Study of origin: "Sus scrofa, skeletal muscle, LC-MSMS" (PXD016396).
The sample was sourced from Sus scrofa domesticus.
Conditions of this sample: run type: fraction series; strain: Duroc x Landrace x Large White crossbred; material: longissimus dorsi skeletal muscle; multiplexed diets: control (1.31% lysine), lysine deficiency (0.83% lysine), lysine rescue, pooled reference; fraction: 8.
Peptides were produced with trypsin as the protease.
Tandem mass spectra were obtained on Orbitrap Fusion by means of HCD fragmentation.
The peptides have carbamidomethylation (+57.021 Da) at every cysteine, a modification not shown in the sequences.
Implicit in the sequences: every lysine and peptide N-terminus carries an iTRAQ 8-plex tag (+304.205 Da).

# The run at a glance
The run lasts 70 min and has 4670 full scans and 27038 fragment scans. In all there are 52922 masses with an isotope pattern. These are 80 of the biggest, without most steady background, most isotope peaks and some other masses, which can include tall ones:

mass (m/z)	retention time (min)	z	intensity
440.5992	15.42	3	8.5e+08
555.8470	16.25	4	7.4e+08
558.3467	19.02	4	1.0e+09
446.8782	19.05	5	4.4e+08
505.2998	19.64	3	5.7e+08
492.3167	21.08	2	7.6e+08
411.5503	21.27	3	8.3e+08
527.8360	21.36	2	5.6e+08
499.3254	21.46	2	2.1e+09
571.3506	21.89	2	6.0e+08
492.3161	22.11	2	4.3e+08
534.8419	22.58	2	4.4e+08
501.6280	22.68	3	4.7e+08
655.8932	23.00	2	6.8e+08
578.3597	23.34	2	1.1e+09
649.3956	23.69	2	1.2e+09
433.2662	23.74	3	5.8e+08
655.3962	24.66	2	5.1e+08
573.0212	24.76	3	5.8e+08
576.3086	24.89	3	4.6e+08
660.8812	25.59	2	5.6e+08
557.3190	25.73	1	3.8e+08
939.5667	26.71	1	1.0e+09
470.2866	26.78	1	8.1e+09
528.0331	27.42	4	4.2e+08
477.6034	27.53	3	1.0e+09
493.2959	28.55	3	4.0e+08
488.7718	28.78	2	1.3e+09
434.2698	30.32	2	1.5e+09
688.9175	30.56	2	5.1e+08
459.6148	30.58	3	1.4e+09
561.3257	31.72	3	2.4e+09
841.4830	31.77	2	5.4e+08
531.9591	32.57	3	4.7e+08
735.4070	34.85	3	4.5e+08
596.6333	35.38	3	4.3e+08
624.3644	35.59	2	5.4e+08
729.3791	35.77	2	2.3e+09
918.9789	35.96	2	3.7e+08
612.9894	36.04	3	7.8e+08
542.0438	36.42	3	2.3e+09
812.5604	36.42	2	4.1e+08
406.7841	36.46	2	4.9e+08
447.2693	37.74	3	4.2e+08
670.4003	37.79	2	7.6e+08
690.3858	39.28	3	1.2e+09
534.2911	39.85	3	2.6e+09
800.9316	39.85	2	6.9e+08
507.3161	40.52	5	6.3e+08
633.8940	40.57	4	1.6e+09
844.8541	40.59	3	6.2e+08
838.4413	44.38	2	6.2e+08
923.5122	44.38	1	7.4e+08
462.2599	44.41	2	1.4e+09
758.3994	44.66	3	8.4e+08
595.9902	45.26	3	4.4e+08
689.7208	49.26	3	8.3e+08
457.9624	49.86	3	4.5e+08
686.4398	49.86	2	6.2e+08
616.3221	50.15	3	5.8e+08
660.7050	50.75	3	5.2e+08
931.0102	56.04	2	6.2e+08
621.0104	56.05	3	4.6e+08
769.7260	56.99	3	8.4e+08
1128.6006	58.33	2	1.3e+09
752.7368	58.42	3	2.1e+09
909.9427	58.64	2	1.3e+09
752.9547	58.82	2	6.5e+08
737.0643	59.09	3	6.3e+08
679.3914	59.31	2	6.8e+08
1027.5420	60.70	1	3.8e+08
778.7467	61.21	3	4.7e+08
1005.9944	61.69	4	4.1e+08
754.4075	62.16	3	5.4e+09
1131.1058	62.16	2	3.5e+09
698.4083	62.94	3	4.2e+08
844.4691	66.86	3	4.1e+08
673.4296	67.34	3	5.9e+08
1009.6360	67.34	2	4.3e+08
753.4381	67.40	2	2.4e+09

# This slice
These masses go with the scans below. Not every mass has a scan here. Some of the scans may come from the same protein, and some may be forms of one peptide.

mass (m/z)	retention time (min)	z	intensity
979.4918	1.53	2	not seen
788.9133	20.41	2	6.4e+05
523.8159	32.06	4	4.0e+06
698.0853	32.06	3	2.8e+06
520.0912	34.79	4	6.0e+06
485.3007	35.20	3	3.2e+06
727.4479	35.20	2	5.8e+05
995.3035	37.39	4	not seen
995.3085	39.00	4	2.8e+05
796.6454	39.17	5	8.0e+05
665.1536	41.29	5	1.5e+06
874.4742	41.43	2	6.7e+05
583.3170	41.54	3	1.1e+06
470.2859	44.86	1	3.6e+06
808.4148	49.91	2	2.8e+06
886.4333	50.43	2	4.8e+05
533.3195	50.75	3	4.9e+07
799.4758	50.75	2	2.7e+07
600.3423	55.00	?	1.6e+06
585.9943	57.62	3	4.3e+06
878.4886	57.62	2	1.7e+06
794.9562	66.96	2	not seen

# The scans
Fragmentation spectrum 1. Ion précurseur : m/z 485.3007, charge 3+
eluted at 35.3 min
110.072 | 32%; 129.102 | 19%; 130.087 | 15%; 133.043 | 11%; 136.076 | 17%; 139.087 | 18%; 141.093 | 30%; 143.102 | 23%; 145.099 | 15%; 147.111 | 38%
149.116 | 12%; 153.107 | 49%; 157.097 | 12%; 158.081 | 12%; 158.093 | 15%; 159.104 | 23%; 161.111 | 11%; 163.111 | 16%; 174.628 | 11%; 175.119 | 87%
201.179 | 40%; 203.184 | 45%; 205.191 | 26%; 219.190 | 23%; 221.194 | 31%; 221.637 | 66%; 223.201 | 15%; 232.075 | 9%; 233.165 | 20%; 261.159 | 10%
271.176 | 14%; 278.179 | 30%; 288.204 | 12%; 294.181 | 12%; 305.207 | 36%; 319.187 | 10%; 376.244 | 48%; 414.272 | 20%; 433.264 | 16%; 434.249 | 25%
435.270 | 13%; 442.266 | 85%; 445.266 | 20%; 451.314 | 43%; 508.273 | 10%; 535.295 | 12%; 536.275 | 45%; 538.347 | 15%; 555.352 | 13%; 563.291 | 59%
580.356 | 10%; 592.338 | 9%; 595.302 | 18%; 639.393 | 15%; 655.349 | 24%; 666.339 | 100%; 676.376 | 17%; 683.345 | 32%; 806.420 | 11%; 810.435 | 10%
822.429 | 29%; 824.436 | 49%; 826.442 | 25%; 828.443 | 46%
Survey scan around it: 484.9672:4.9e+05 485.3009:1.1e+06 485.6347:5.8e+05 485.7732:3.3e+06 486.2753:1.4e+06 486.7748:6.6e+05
Annotated peaks: 451.314 -> y1 +K, 538.347 -> y2 +S, 639.393 -> y3 +T, 442.266 -> b1 +H, 221.637 -> b1 2+, 555.352 -> b2 +L, 278.179 -> b2 2+, 261.159 -> y2-NH3 2+, 414.272 -> a1, 110.072 -> immonium H
Possible sequences:
- HLFLTSK (confidence 90%)
From: Obg-like ATPase 1 (OLA1, A0A8D1BHG0)

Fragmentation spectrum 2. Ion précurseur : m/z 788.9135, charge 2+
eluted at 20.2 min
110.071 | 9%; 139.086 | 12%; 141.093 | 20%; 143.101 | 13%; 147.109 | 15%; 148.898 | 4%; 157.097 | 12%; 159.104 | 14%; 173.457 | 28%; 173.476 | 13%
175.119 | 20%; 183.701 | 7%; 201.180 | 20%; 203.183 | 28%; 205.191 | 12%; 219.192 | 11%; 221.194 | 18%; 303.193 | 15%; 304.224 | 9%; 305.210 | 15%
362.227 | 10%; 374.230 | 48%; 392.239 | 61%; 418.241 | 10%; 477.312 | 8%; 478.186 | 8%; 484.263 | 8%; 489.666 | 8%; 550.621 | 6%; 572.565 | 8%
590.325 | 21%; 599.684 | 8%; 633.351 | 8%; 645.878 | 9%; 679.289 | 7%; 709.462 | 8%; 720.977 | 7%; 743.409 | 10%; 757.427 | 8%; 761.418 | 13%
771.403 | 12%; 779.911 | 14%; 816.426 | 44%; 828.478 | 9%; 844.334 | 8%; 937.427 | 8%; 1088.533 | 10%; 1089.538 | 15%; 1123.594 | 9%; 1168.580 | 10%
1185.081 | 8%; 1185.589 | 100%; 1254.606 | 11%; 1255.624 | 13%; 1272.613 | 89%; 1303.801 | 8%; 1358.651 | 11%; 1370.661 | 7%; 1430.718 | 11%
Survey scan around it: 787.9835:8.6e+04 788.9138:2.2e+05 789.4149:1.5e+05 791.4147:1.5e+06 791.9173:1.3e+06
Annotated peaks: 175.119 -> y1 +R, 418.241 -> y4 +GVS, 590.325 -> y6 +TA, 816.426 -> y8 +PE, 1185.589 -> y12, 392.239 -> b1 +S, 633.351 -> b4 +PSG, 761.418 -> b5 +Q, 743.409 -> b5-H2O, 779.911 -> precursor-H2O 2+
Possible sequences:
- SPSGQPETAGVSR (confidence 90%)
From: Exopolyphosphatase PRUNE1 (PRUNE, A0A0B8RZ88)

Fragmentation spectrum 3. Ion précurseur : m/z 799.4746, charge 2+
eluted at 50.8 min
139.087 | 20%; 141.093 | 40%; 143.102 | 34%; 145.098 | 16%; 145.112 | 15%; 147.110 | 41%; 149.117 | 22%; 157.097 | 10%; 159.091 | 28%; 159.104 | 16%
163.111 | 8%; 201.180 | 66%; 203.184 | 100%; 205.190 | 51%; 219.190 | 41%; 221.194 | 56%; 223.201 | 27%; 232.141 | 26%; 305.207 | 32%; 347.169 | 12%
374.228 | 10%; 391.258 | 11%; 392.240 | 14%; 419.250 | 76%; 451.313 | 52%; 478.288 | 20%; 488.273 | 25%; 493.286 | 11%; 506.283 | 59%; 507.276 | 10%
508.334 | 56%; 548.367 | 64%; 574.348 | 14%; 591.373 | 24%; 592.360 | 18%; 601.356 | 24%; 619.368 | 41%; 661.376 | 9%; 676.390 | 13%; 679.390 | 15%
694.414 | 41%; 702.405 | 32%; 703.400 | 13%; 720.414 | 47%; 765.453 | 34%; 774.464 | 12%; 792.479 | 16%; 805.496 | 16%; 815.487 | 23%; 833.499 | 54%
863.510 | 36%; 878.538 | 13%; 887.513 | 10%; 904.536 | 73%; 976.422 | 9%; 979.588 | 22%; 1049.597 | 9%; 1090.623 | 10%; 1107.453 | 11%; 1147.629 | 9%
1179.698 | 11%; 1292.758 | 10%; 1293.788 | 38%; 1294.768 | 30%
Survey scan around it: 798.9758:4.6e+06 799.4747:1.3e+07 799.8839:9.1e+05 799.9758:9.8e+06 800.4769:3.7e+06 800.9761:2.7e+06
Annotated peaks: 451.313 -> y1 +K, 508.334 -> y2 +G, 694.414 -> y3 +W, 765.453 -> y4 +A, 878.538 -> y5 +L, 979.588 -> y6 +T, 1179.698 -> y8 +SI, 419.250 -> b1 +N, 506.283 -> b2 +S, 619.368 -> b3 +I, 720.414 -> b4 +T, 833.499 -> b5 +L, 904.536 -> b6 +A, 1090.623 -> b7 +W, 1147.629 -> b8 +G, 488.273 -> b2-H2O, 601.356 -> b3-H2O, 702.405 -> b4-H2O, 703.400 -> b4-NH3, 815.487 -> b5-H2O, 887.513 -> b6-NH3, 391.258 -> a1, 478.288 -> a2, 591.373 -> a3, 159.091 -> immonium W
Possible sequences:
- NSITLAWGK (confidence 90%)

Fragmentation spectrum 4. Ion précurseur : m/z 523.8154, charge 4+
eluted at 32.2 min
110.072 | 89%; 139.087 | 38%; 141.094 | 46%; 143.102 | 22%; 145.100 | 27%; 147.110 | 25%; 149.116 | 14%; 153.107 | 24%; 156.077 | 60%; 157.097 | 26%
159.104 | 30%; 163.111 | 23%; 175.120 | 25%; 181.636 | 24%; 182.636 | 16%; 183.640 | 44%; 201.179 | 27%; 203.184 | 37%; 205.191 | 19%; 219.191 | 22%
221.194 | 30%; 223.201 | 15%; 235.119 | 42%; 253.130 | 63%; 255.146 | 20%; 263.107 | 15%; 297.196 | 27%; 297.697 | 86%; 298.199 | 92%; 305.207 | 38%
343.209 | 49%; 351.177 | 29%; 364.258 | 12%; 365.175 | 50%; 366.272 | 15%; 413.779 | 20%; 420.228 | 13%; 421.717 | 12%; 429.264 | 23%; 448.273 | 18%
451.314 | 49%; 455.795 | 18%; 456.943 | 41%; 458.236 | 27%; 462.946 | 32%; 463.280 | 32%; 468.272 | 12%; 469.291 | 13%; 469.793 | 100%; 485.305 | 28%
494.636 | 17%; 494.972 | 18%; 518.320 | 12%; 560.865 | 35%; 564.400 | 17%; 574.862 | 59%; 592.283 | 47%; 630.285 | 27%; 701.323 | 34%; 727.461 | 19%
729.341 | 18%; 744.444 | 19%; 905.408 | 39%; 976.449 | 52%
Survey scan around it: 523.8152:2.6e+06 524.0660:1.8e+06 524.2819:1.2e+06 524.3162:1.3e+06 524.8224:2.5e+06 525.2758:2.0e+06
Annotated peaks: 156.077 -> y1 +H, 253.130 -> y2 +P, 469.793 -> b3 2+ +SNK, 518.320 -> b4 2+ +P, 574.862 -> b5 2+ +I, 429.264 -> b6 3+ +H, 462.946 -> b7 3+ +T, 235.119 -> y2-H2O, 110.072 -> immonium H, 463.280 -> b7 3+ isotope
Possible sequences:
- SNKPIHTIILNPH (confidence 85%)
From: Calcium/calmodulin-dependent protein kinase type II subunit delta (CAMK2D, Q95266)

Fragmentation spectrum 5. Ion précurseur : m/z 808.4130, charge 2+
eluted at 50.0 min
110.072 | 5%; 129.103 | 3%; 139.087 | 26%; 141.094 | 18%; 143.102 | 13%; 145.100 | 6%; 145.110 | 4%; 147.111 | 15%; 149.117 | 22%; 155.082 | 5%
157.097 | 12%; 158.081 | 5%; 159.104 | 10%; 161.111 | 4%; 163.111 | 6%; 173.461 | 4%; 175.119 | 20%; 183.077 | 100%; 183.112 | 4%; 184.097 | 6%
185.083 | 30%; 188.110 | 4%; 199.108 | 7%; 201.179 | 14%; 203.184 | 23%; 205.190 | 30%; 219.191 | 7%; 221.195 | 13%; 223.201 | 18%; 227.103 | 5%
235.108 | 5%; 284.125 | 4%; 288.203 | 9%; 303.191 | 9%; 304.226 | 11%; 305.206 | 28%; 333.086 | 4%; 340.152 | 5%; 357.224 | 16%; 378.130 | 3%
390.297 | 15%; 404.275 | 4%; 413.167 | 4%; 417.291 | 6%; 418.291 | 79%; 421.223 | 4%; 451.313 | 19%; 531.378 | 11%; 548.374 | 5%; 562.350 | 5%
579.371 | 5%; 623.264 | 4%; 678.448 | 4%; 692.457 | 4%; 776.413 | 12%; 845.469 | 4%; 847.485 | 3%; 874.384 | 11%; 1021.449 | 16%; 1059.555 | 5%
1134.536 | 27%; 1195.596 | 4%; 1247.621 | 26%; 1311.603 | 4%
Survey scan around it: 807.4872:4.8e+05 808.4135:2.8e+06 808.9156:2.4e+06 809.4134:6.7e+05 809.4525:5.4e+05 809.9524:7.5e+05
Annotated peaks: 175.119 -> y1 +R, 421.223 -> y3 +VM(ox), 418.291 -> b1 +I, 531.378 -> b2 +L, 678.448 -> b3 +F, 1195.596 -> b8, 357.224 -> y3-CH4SO, 874.384 -> y8-CH4SO, 1021.449 -> y9-CH4SO, 1134.536 -> y10-CH4SO, 390.297 -> a1, 776.413 -> precursor-CH4SO 2+
Possible sequences:
- ILFGQCGDVM(ox)R (confidence 98%)
From: Myosin light chain 6B (MYL6B, A0A8D0SAV9)

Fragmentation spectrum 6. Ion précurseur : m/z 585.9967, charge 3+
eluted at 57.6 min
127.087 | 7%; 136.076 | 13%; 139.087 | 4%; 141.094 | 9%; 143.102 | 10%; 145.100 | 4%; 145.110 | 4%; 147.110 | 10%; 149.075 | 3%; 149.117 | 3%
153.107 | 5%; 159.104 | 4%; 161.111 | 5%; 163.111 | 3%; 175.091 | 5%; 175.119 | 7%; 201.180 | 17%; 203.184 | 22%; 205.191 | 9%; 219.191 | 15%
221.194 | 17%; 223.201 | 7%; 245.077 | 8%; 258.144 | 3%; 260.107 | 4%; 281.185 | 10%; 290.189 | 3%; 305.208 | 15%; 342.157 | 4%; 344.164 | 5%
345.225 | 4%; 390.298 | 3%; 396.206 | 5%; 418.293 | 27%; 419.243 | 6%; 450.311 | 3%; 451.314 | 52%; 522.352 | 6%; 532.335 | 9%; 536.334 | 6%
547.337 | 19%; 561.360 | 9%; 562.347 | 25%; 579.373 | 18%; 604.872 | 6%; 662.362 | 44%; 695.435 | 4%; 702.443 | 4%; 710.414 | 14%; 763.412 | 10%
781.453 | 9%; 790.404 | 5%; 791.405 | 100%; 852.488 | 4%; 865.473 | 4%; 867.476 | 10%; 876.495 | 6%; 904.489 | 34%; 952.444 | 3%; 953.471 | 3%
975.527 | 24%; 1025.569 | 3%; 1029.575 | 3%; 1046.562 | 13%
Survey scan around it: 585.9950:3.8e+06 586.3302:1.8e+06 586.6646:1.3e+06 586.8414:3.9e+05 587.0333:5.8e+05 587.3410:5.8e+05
Annotated peaks: 451.314 -> y1 +K, 579.373 -> y2 +Q, 290.189 -> y2 2+, 710.414 -> y3 +M, 781.453 -> y4 +A, 852.488 -> y5 +A, 418.293 -> b1 +L, 547.337 -> b2 +E, 662.362 -> b3 +D, 791.405 -> b4 +E, 904.489 -> b5 +L, 975.527 -> b6 +A, 1046.562 -> b7 +A, 561.360 -> y2-H2O, 562.347 -> y2-NH3, 390.298 -> a1, 763.412 -> a4, 876.495 -> a5, 245.077 -> ED internal, 260.107 -> MQ internal
Possible sequences:
- LEDELAAMQK (confidence 99%)
From: Tropomyosin alpha-3 chain (TPM3, A1XQV4)

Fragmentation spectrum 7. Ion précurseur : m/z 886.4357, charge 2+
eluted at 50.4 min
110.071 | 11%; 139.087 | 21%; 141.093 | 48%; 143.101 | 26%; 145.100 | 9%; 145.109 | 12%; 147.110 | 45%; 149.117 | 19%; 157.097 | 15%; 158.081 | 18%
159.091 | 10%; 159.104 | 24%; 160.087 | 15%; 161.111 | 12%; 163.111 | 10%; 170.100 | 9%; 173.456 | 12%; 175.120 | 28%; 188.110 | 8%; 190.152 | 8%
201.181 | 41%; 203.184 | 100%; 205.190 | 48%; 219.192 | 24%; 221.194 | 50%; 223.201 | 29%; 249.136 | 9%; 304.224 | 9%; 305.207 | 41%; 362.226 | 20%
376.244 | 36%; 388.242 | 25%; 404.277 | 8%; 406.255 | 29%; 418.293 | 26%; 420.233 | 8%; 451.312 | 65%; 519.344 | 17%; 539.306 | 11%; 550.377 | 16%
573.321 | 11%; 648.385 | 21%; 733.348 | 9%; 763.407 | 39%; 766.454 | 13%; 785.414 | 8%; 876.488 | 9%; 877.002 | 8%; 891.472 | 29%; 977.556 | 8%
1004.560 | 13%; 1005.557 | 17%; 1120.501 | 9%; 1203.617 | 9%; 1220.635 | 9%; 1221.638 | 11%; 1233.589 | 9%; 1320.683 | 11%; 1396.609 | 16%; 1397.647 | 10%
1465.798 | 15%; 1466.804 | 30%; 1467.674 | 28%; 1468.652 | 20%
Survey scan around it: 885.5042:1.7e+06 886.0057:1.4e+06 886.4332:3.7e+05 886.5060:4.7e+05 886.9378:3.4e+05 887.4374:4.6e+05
Annotated peaks: 175.120 -> y1 +R, 573.321 -> y5, 733.348 -> y6 +C, 1396.609 -> y11, 376.244 -> b1 +A, 539.306 -> b2 +Y
Possible sequences:
- AYLEEECPGMLR (confidence 90%)
From: MHC class I-like antigen recognition-like domain-containing protein (A0A8D1EEC8)
Likely also present: TLEDQLSEVK, charge 2, m/z 885.50; its peaks: 451.312 -> y1, 519.344 -> b2, 648.385 -> b3, 763.407 -> b4, 766.454 -> y4, 891.472 -> b5

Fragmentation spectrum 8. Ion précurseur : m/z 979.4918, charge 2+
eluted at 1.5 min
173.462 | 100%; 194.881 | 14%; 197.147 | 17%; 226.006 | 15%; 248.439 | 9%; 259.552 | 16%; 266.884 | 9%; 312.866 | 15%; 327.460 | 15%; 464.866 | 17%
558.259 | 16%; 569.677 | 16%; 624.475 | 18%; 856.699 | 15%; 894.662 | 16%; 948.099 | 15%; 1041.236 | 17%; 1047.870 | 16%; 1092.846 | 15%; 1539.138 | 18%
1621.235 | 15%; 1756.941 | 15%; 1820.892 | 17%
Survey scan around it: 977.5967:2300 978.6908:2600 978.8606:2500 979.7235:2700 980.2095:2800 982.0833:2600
Annotated peaks: no ion series assigned
Possible sequences: not identified

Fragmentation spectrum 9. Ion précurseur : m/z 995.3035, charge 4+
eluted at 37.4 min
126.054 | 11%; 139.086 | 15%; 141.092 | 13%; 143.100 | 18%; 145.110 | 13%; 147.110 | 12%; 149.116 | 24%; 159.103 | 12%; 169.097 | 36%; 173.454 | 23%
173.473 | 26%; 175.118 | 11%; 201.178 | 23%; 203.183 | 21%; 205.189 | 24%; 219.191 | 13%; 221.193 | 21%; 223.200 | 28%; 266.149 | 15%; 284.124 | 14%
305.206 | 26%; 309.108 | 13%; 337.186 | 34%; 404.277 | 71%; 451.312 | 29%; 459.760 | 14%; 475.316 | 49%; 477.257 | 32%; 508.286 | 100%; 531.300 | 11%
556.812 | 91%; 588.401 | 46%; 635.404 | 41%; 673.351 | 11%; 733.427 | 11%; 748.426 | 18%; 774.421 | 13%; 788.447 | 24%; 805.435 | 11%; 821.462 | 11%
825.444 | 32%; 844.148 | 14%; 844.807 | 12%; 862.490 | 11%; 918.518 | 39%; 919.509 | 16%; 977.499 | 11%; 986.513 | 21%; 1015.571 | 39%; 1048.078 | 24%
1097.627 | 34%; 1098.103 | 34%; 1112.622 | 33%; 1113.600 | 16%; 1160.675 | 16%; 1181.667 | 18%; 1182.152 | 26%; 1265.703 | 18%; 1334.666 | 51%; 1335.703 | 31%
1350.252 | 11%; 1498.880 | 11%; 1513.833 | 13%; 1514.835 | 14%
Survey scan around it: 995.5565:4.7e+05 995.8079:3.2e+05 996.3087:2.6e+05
Annotated peaks: 451.312 -> y1 +K, 635.404 -> y3 +PS, 821.462 -> y5 +GE, 918.518 -> y6 +P, 459.760 -> y6 2+, 1015.571 -> y7 +P, 508.286 -> y7 2+, 1112.622 -> y8 +P, 556.812 -> y8 2+, 531.300 -> b2 +PE, 1048.078 -> b10 2+, 1097.627 -> b11 2+ +V, 1181.667 -> b13 2+ +PA, 1265.703 -> b15 2+ +PA, 844.148 -> b15 3+, 266.149 -> PAP internal, 284.124 -> PGE internal, 337.186 -> PAPA internal, 805.435 -> KEEN internal
Possible sequences:
- PEPTKKEENEVPAPAPAPAPPPGEPSK (confidence 90%)
From: Myosin-binding protein C, slow-type (A0A480SD24)

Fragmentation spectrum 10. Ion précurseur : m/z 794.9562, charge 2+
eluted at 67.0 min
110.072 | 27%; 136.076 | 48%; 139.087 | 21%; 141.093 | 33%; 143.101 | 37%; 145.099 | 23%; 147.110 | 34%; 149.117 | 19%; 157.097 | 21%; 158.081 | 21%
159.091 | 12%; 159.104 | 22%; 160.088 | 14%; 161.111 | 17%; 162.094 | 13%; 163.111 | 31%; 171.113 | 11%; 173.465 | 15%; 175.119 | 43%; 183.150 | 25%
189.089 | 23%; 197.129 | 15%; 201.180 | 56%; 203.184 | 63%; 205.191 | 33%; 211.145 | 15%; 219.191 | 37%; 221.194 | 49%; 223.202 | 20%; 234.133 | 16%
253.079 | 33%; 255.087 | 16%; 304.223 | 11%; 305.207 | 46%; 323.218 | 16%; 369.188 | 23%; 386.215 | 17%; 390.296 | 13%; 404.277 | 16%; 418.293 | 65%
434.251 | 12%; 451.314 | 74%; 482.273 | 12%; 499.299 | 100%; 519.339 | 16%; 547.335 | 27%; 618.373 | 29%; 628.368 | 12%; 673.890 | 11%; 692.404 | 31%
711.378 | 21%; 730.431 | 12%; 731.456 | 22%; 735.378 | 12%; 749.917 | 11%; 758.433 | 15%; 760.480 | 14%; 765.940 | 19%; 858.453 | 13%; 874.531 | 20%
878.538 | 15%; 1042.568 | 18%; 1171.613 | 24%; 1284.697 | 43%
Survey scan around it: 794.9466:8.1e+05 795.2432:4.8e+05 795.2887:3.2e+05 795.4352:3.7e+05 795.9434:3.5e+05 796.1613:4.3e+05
Annotated peaks: 175.119 -> y1 +R, 386.215 -> y3 +PN, 499.299 -> y4 +L, 711.378 -> y6 +PD, 858.453 -> y7 +F, 1042.568 -> y9 +AL, 1171.613 -> y10 +E, 418.293 -> b1 +L, 547.335 -> b2 +E, 618.373 -> b3 +A, 731.456 -> b4 +L, 878.538 -> b5 +F, 369.188 -> y3-NH3, 482.273 -> y4-NH3, 390.296 -> a1, 519.339 -> a2
Possible sequences:
- LEALFPDLPNR (confidence 99%)
From: Exopolyphosphatase PRUNE1 (PRUNE, A0A0B8RZ88)

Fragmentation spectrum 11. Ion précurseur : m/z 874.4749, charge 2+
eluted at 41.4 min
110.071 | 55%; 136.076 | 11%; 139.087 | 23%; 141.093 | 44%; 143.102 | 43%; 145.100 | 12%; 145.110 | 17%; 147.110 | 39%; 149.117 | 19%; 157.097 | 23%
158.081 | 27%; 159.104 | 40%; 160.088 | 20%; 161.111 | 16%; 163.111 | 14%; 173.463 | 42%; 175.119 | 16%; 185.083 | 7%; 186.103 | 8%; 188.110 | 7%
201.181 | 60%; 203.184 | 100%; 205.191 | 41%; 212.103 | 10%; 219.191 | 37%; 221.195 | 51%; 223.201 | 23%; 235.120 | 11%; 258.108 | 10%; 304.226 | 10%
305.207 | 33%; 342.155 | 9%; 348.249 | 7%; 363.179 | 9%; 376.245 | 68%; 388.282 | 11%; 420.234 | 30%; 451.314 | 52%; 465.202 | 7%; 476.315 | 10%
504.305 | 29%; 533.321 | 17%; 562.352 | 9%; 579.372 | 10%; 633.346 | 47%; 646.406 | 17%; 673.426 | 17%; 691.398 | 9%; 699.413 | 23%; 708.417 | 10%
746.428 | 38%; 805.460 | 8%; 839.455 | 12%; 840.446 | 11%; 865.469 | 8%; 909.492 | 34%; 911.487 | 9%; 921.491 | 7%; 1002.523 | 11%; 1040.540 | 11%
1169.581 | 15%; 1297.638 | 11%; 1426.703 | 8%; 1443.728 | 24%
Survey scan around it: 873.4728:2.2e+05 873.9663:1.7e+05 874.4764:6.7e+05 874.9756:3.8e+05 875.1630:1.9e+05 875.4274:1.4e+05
Annotated peaks: 451.314 -> y1 +K, 579.372 -> y2 +Q, 708.417 -> y3 +E, 839.455 -> y4 +M, 420.234 -> y4 2+, 1002.523 -> y5 +Y, 376.245 -> b1 +A, 504.305 -> b2 +Q, 633.346 -> b3 +E, 746.428 -> b4 +L, 909.492 -> b5 +Y, 1040.540 -> b6 +M, 1169.581 -> b7 +E, 1297.638 -> b8 +Q, 562.352 -> y2-NH3, 691.398 -> y3-NH3, 348.249 -> a1, 476.315 -> a2, 865.469 -> precursor-H2O 2+, 136.076 -> immonium Y
Possible sequences:
- AQELYMEQK (confidence 99%)
From: Eukaryotic translation initiation factor 3 subunit B (EIF3B, A0A8D0XX04)

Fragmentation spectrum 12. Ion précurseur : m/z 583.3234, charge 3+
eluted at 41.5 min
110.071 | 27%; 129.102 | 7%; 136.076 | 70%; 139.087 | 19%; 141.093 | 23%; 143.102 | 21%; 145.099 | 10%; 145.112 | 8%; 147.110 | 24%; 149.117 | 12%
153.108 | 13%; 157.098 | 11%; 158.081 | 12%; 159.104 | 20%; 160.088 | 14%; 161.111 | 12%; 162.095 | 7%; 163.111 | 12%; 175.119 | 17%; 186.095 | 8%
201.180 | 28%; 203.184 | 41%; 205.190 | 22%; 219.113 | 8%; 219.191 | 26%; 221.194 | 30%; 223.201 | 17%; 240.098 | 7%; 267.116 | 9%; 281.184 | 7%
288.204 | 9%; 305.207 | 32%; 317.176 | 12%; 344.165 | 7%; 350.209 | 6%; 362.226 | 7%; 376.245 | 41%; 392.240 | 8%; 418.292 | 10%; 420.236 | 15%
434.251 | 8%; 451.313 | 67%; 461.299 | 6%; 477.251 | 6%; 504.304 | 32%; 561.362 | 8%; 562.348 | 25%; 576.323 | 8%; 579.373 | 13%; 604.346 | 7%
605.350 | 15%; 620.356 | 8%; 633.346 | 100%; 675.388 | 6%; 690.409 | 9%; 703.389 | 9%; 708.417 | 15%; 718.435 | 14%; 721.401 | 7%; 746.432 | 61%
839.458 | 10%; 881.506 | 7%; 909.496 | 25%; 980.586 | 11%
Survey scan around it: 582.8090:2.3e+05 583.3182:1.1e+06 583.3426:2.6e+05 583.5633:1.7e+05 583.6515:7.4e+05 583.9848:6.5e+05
Same neutral mass as scan 11, in a different charge state and at about the same time. The peaks in common include scan 11's b3, b4, b5, y1, y2, y3, y4 and y4 2+.
Annotated peaks: 451.313 -> y1 +K, 579.373 -> y2 +Q, 708.417 -> y3 +E, 839.458 -> y4 +M, 420.236 -> y4 2+, 376.245 -> b1 +A, 504.304 -> b2 +Q, 633.346 -> b3 +E, 746.432 -> b4 +L, 909.496 -> b5 +Y, 561.362 -> y2-H2O, 562.348 -> y2-NH3, 690.409 -> y3-H2O, 605.350 -> a3, 718.435 -> a4, 136.076 -> immonium Y
Possible sequences:
- AQELYMEQK (confidence 99%)
From: Eukaryotic translation initiation factor 3 subunit B (EIF3B, A0A8D0XX04)

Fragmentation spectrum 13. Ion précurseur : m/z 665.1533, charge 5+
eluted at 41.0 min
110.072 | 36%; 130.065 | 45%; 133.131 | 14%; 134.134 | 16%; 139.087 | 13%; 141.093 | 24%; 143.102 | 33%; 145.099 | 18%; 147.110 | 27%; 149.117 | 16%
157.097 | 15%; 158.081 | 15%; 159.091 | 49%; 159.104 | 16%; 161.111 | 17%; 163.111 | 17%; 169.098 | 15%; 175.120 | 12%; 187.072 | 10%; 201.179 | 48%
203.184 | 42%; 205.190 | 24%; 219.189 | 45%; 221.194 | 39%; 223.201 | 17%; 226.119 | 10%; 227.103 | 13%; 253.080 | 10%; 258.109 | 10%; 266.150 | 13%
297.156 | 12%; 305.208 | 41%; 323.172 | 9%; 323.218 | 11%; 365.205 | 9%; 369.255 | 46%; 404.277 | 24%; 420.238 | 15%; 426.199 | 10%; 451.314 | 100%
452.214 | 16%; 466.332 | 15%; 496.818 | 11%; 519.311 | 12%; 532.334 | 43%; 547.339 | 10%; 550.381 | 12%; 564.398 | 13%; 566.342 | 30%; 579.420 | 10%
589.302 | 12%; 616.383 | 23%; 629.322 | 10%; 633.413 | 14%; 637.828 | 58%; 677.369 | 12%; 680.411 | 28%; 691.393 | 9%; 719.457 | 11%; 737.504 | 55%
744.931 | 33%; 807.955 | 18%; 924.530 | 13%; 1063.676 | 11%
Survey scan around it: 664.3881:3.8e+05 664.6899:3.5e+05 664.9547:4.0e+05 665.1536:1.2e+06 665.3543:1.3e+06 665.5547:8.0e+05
Annotated peaks: 451.314 -> y1 +K, 566.342 -> y2 +D, 589.302 -> y8 2+, 637.828 -> y9 2+ +P, 737.504 -> b1 +K, 369.255 -> b1 2+, 496.818 -> b4 2+ +PGT, 1063.676 -> b5 +A, 532.334 -> b5 2+, 616.383 -> b7 2+ +PA, 680.411 -> b8 2+ +Q, 744.931 -> b9 2+ +E, 677.369 -> y3-NH3, 629.322 -> y9-NH3 2+, 226.119 -> PAG internal, 258.109 -> AGE internal, 266.150 -> PPA internal, 297.156 -> PAQ internal, 323.172 -> PPAG internal, 426.199 -> PAQE internal, 452.214 -> PPAGE internal, 159.091 -> immonium W
Possible sequences:
- KPGTAPAQEWSVGEPPAGEEQDK isolated at M+1 (confidence 90%)
From: Myosin-binding protein C, slow-type (A0A480SD24)

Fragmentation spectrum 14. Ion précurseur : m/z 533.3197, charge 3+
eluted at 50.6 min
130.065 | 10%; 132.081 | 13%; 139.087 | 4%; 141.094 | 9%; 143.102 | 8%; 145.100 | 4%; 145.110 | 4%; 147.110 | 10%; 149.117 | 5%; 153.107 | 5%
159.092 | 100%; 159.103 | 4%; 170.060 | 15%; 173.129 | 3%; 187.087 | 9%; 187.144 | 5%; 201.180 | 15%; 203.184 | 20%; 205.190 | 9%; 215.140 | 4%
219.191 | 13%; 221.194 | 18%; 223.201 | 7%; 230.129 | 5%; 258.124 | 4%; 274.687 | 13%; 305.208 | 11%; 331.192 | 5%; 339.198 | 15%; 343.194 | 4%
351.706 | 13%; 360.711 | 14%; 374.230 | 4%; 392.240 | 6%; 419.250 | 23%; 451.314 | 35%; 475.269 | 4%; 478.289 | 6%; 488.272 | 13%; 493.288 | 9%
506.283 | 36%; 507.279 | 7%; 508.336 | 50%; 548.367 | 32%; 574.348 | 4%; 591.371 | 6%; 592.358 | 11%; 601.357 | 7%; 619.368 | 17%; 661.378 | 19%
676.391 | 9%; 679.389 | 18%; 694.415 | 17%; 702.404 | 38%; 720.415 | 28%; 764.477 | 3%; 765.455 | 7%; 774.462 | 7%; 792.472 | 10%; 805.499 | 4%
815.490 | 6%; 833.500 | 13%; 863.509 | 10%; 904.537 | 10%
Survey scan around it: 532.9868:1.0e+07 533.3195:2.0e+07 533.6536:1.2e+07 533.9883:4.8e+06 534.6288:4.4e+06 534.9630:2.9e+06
Same neutral mass as scan 3, at another charge and at about the same time. Recurring here: scan 3's b3, b4, b5, b6, y1, y2, y3 and y4.
Annotated peaks: 451.314 -> y1 +K, 508.336 -> y2 +G, 694.415 -> y3 +W, 765.455 -> y4 +A, 419.250 -> b1 +N, 506.283 -> b2 +S, 619.368 -> b3 +I, 720.415 -> b4 +T, 833.500 -> b5 +L, 904.537 -> b6 +A, 339.198 -> y3-NH3 2+, 488.272 -> b2-H2O, 601.357 -> b3-H2O, 702.404 -> b4-H2O, 815.490 -> b5-H2O, 478.289 -> a2, 591.371 -> a3, 805.499 -> a5, 187.144 -> IT-CO internal, 215.140 -> IT internal, 230.129 -> AW-CO internal, 258.124 -> AW internal, 159.092 -> immonium W
Possible sequences:
- NSITLAWGK (confidence 90%)

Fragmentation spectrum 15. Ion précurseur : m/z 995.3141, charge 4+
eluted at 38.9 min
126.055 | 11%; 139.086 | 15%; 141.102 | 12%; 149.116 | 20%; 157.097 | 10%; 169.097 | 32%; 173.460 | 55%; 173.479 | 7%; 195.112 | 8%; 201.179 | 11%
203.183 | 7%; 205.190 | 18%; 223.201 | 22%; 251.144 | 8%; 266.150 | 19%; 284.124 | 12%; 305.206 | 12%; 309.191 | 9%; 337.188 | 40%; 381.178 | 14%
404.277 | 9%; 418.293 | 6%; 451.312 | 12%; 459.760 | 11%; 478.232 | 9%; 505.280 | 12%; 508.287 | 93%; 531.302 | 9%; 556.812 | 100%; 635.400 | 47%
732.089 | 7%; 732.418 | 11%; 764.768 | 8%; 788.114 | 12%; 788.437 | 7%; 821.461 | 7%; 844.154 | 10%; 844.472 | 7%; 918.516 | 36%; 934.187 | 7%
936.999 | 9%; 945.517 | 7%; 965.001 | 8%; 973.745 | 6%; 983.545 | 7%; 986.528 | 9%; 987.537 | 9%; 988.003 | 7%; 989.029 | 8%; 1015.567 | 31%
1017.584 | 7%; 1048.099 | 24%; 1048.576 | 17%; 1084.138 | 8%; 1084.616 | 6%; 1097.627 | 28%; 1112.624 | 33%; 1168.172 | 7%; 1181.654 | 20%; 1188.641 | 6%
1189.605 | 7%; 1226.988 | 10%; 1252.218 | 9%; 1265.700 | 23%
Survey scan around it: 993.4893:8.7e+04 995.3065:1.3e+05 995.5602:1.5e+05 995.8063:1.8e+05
Same precursor as scan 9, but 2 min later. The peaks in common include that scan's y3, y5, y6, y6 2+, y7, y7 2+, y8 and y8 2+.
Annotated peaks: 451.312 -> y1 +K, 635.400 -> y3 +PS, 821.461 -> y5 +GE, 918.516 -> y6 +P, 459.760 -> y6 2+, 1015.567 -> y7 +P, 508.287 -> y7 2+, 1112.624 -> y8 +P, 556.812 -> y8 2+, 844.472 -> y15 2+, 531.302 -> b2 +PE, 1048.099 -> b10 2+, 1097.627 -> b11 2+ +V, 732.089 -> b11 3+, 1181.654 -> b13 2+ +PA, 788.114 -> b13 3+, 1265.700 -> b15 2+ +PA, 844.154 -> b15 3+, 141.102 -> PA-CO internal, 169.097 -> PA internal, 195.112 -> PP internal, 266.150 -> PAP internal, 284.124 -> PGE internal, 337.188 -> PAPA internal, 381.178 -> PPGE internal, 732.418 -> b11 3+ isotope
Possible sequences:
- PEPTKKEENEVPAPAPAPAPPPGEPSK (confidence 90%)
From: Myosin-binding protein C, slow-type (A0A480SD24)

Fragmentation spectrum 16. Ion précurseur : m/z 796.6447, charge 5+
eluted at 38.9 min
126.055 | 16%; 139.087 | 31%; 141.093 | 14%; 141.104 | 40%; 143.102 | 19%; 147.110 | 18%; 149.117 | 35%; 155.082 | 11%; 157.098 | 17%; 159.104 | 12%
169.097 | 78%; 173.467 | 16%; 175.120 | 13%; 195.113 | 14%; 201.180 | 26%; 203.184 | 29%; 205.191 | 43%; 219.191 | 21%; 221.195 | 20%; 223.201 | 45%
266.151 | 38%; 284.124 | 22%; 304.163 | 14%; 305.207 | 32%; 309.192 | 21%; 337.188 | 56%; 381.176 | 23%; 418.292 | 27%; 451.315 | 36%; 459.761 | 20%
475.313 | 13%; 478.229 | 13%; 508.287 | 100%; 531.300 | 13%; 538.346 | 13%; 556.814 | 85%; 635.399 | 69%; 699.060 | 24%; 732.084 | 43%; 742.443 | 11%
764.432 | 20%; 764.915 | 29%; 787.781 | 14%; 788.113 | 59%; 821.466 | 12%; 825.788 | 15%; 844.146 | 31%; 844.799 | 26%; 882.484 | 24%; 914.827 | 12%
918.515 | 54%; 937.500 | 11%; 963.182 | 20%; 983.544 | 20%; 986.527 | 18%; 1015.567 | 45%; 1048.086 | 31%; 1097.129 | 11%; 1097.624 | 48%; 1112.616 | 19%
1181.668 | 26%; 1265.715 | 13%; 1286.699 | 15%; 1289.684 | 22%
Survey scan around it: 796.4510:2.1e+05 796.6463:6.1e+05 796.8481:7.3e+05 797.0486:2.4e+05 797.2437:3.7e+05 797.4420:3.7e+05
Annotated peaks: 451.315 -> y1 +K, 538.346 -> y2 +S, 635.399 -> y3 +P, 764.432 -> y4 +E, 821.466 -> y5 +G, 918.515 -> y6 +P, 459.761 -> y6 2+, 1015.567 -> y7 +P, 508.287 -> y7 2+, 1112.616 -> y8 +P, 556.814 -> y8 2+, 531.300 -> b2 +PE, 1048.086 -> b10 2+, 699.060 -> b10 3+, 1097.624 -> b11 2+ +V, 732.084 -> b11 3+, 1181.668 -> b13 2+ +PA, 788.113 -> b13 3+, 1265.715 -> b15 2+ +PA, 844.146 -> b15 3+, 155.082 -> PG internal, 169.097 -> PA internal, 195.113 -> PP internal, 266.151 -> PAP internal, 284.124 -> PGE internal, 337.188 -> PAPA internal, 381.176 -> PPGE internal, 478.229 -> PPPGE internal
Possible sequences:
- PEPTKKEENEVPAPAPAPAPPPGEPSK isolated at M+1 (confidence 99%)
From: Myosin-binding protein C, slow-type (A0A480SD24)

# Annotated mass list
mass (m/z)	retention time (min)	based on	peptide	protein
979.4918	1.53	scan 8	not assigned	-
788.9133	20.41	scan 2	SPSGQPETAGVSR	PRUNE
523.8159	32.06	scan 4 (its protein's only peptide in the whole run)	SNKPIHTIILNPH	CAMK2D (rests on one peptide)
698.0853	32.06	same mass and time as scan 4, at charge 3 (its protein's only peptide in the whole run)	SNKPIHTIILNPH	CAMK2D (rests on one peptide)
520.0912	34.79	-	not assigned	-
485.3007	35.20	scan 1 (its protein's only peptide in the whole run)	HLFLTSK	OLA1 (rests on one peptide)
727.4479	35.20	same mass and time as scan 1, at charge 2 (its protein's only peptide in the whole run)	HLFLTSK	OLA1 (rests on one peptide)
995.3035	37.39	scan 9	PEPTKKEENEVPAPAPAPAPPPGEPSK	Myosin-binding protein C, slow-type (A0A480SD24)
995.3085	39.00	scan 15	PEPTKKEENEVPAPAPAPAPPPGEPSK	Myosin-binding protein C, slow-type (A0A480SD24)
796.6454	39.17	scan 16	PEPTKKEENEVPAPAPAPAPPPGEPSK isolated at M+1	Myosin-binding protein C, slow-type (A0A480SD24)
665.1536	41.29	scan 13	KPGTAPAQEWSVGEPPAGEEQDK isolated at M+1	Myosin-binding protein C, slow-type (A0A480SD24)
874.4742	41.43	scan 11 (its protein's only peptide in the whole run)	AQELYMEQK	EIF3B (rests on one peptide)
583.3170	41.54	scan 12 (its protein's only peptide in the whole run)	AQELYMEQK	EIF3B (rests on one peptide)
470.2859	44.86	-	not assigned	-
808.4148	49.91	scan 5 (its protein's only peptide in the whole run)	ILFGQCGDVM(ox)R	MYL6B (rests on one peptide)
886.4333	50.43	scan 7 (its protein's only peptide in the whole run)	AYLEEECPGMLR	MHC class I-like antigen recognition-like domain-containing protein (A0A8D1EEC8) (rests on one peptide)
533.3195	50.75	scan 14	NSITLAWGK	-
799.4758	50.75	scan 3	NSITLAWGK	-
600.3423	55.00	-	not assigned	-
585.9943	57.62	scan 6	LEDELAAMQK	TPM3
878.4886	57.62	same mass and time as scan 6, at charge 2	LEDELAAMQK	TPM3
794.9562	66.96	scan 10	LEALFPDLPNR	PRUNE

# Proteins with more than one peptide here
- Scans 2 and 10: 2 peptides of Exopolyphosphatase PRUNE1 (PRUNE, A0A0B8RZ88). These scans cover residues 201-211 and 368-380 of its 453 residues.
- Scans 9, 13, 15 and 16: 2 peptides of Myosin-binding protein C, slow-type (A0A480SD24). These scans cover residues 2-28 and 54-76 of its 1150 residues.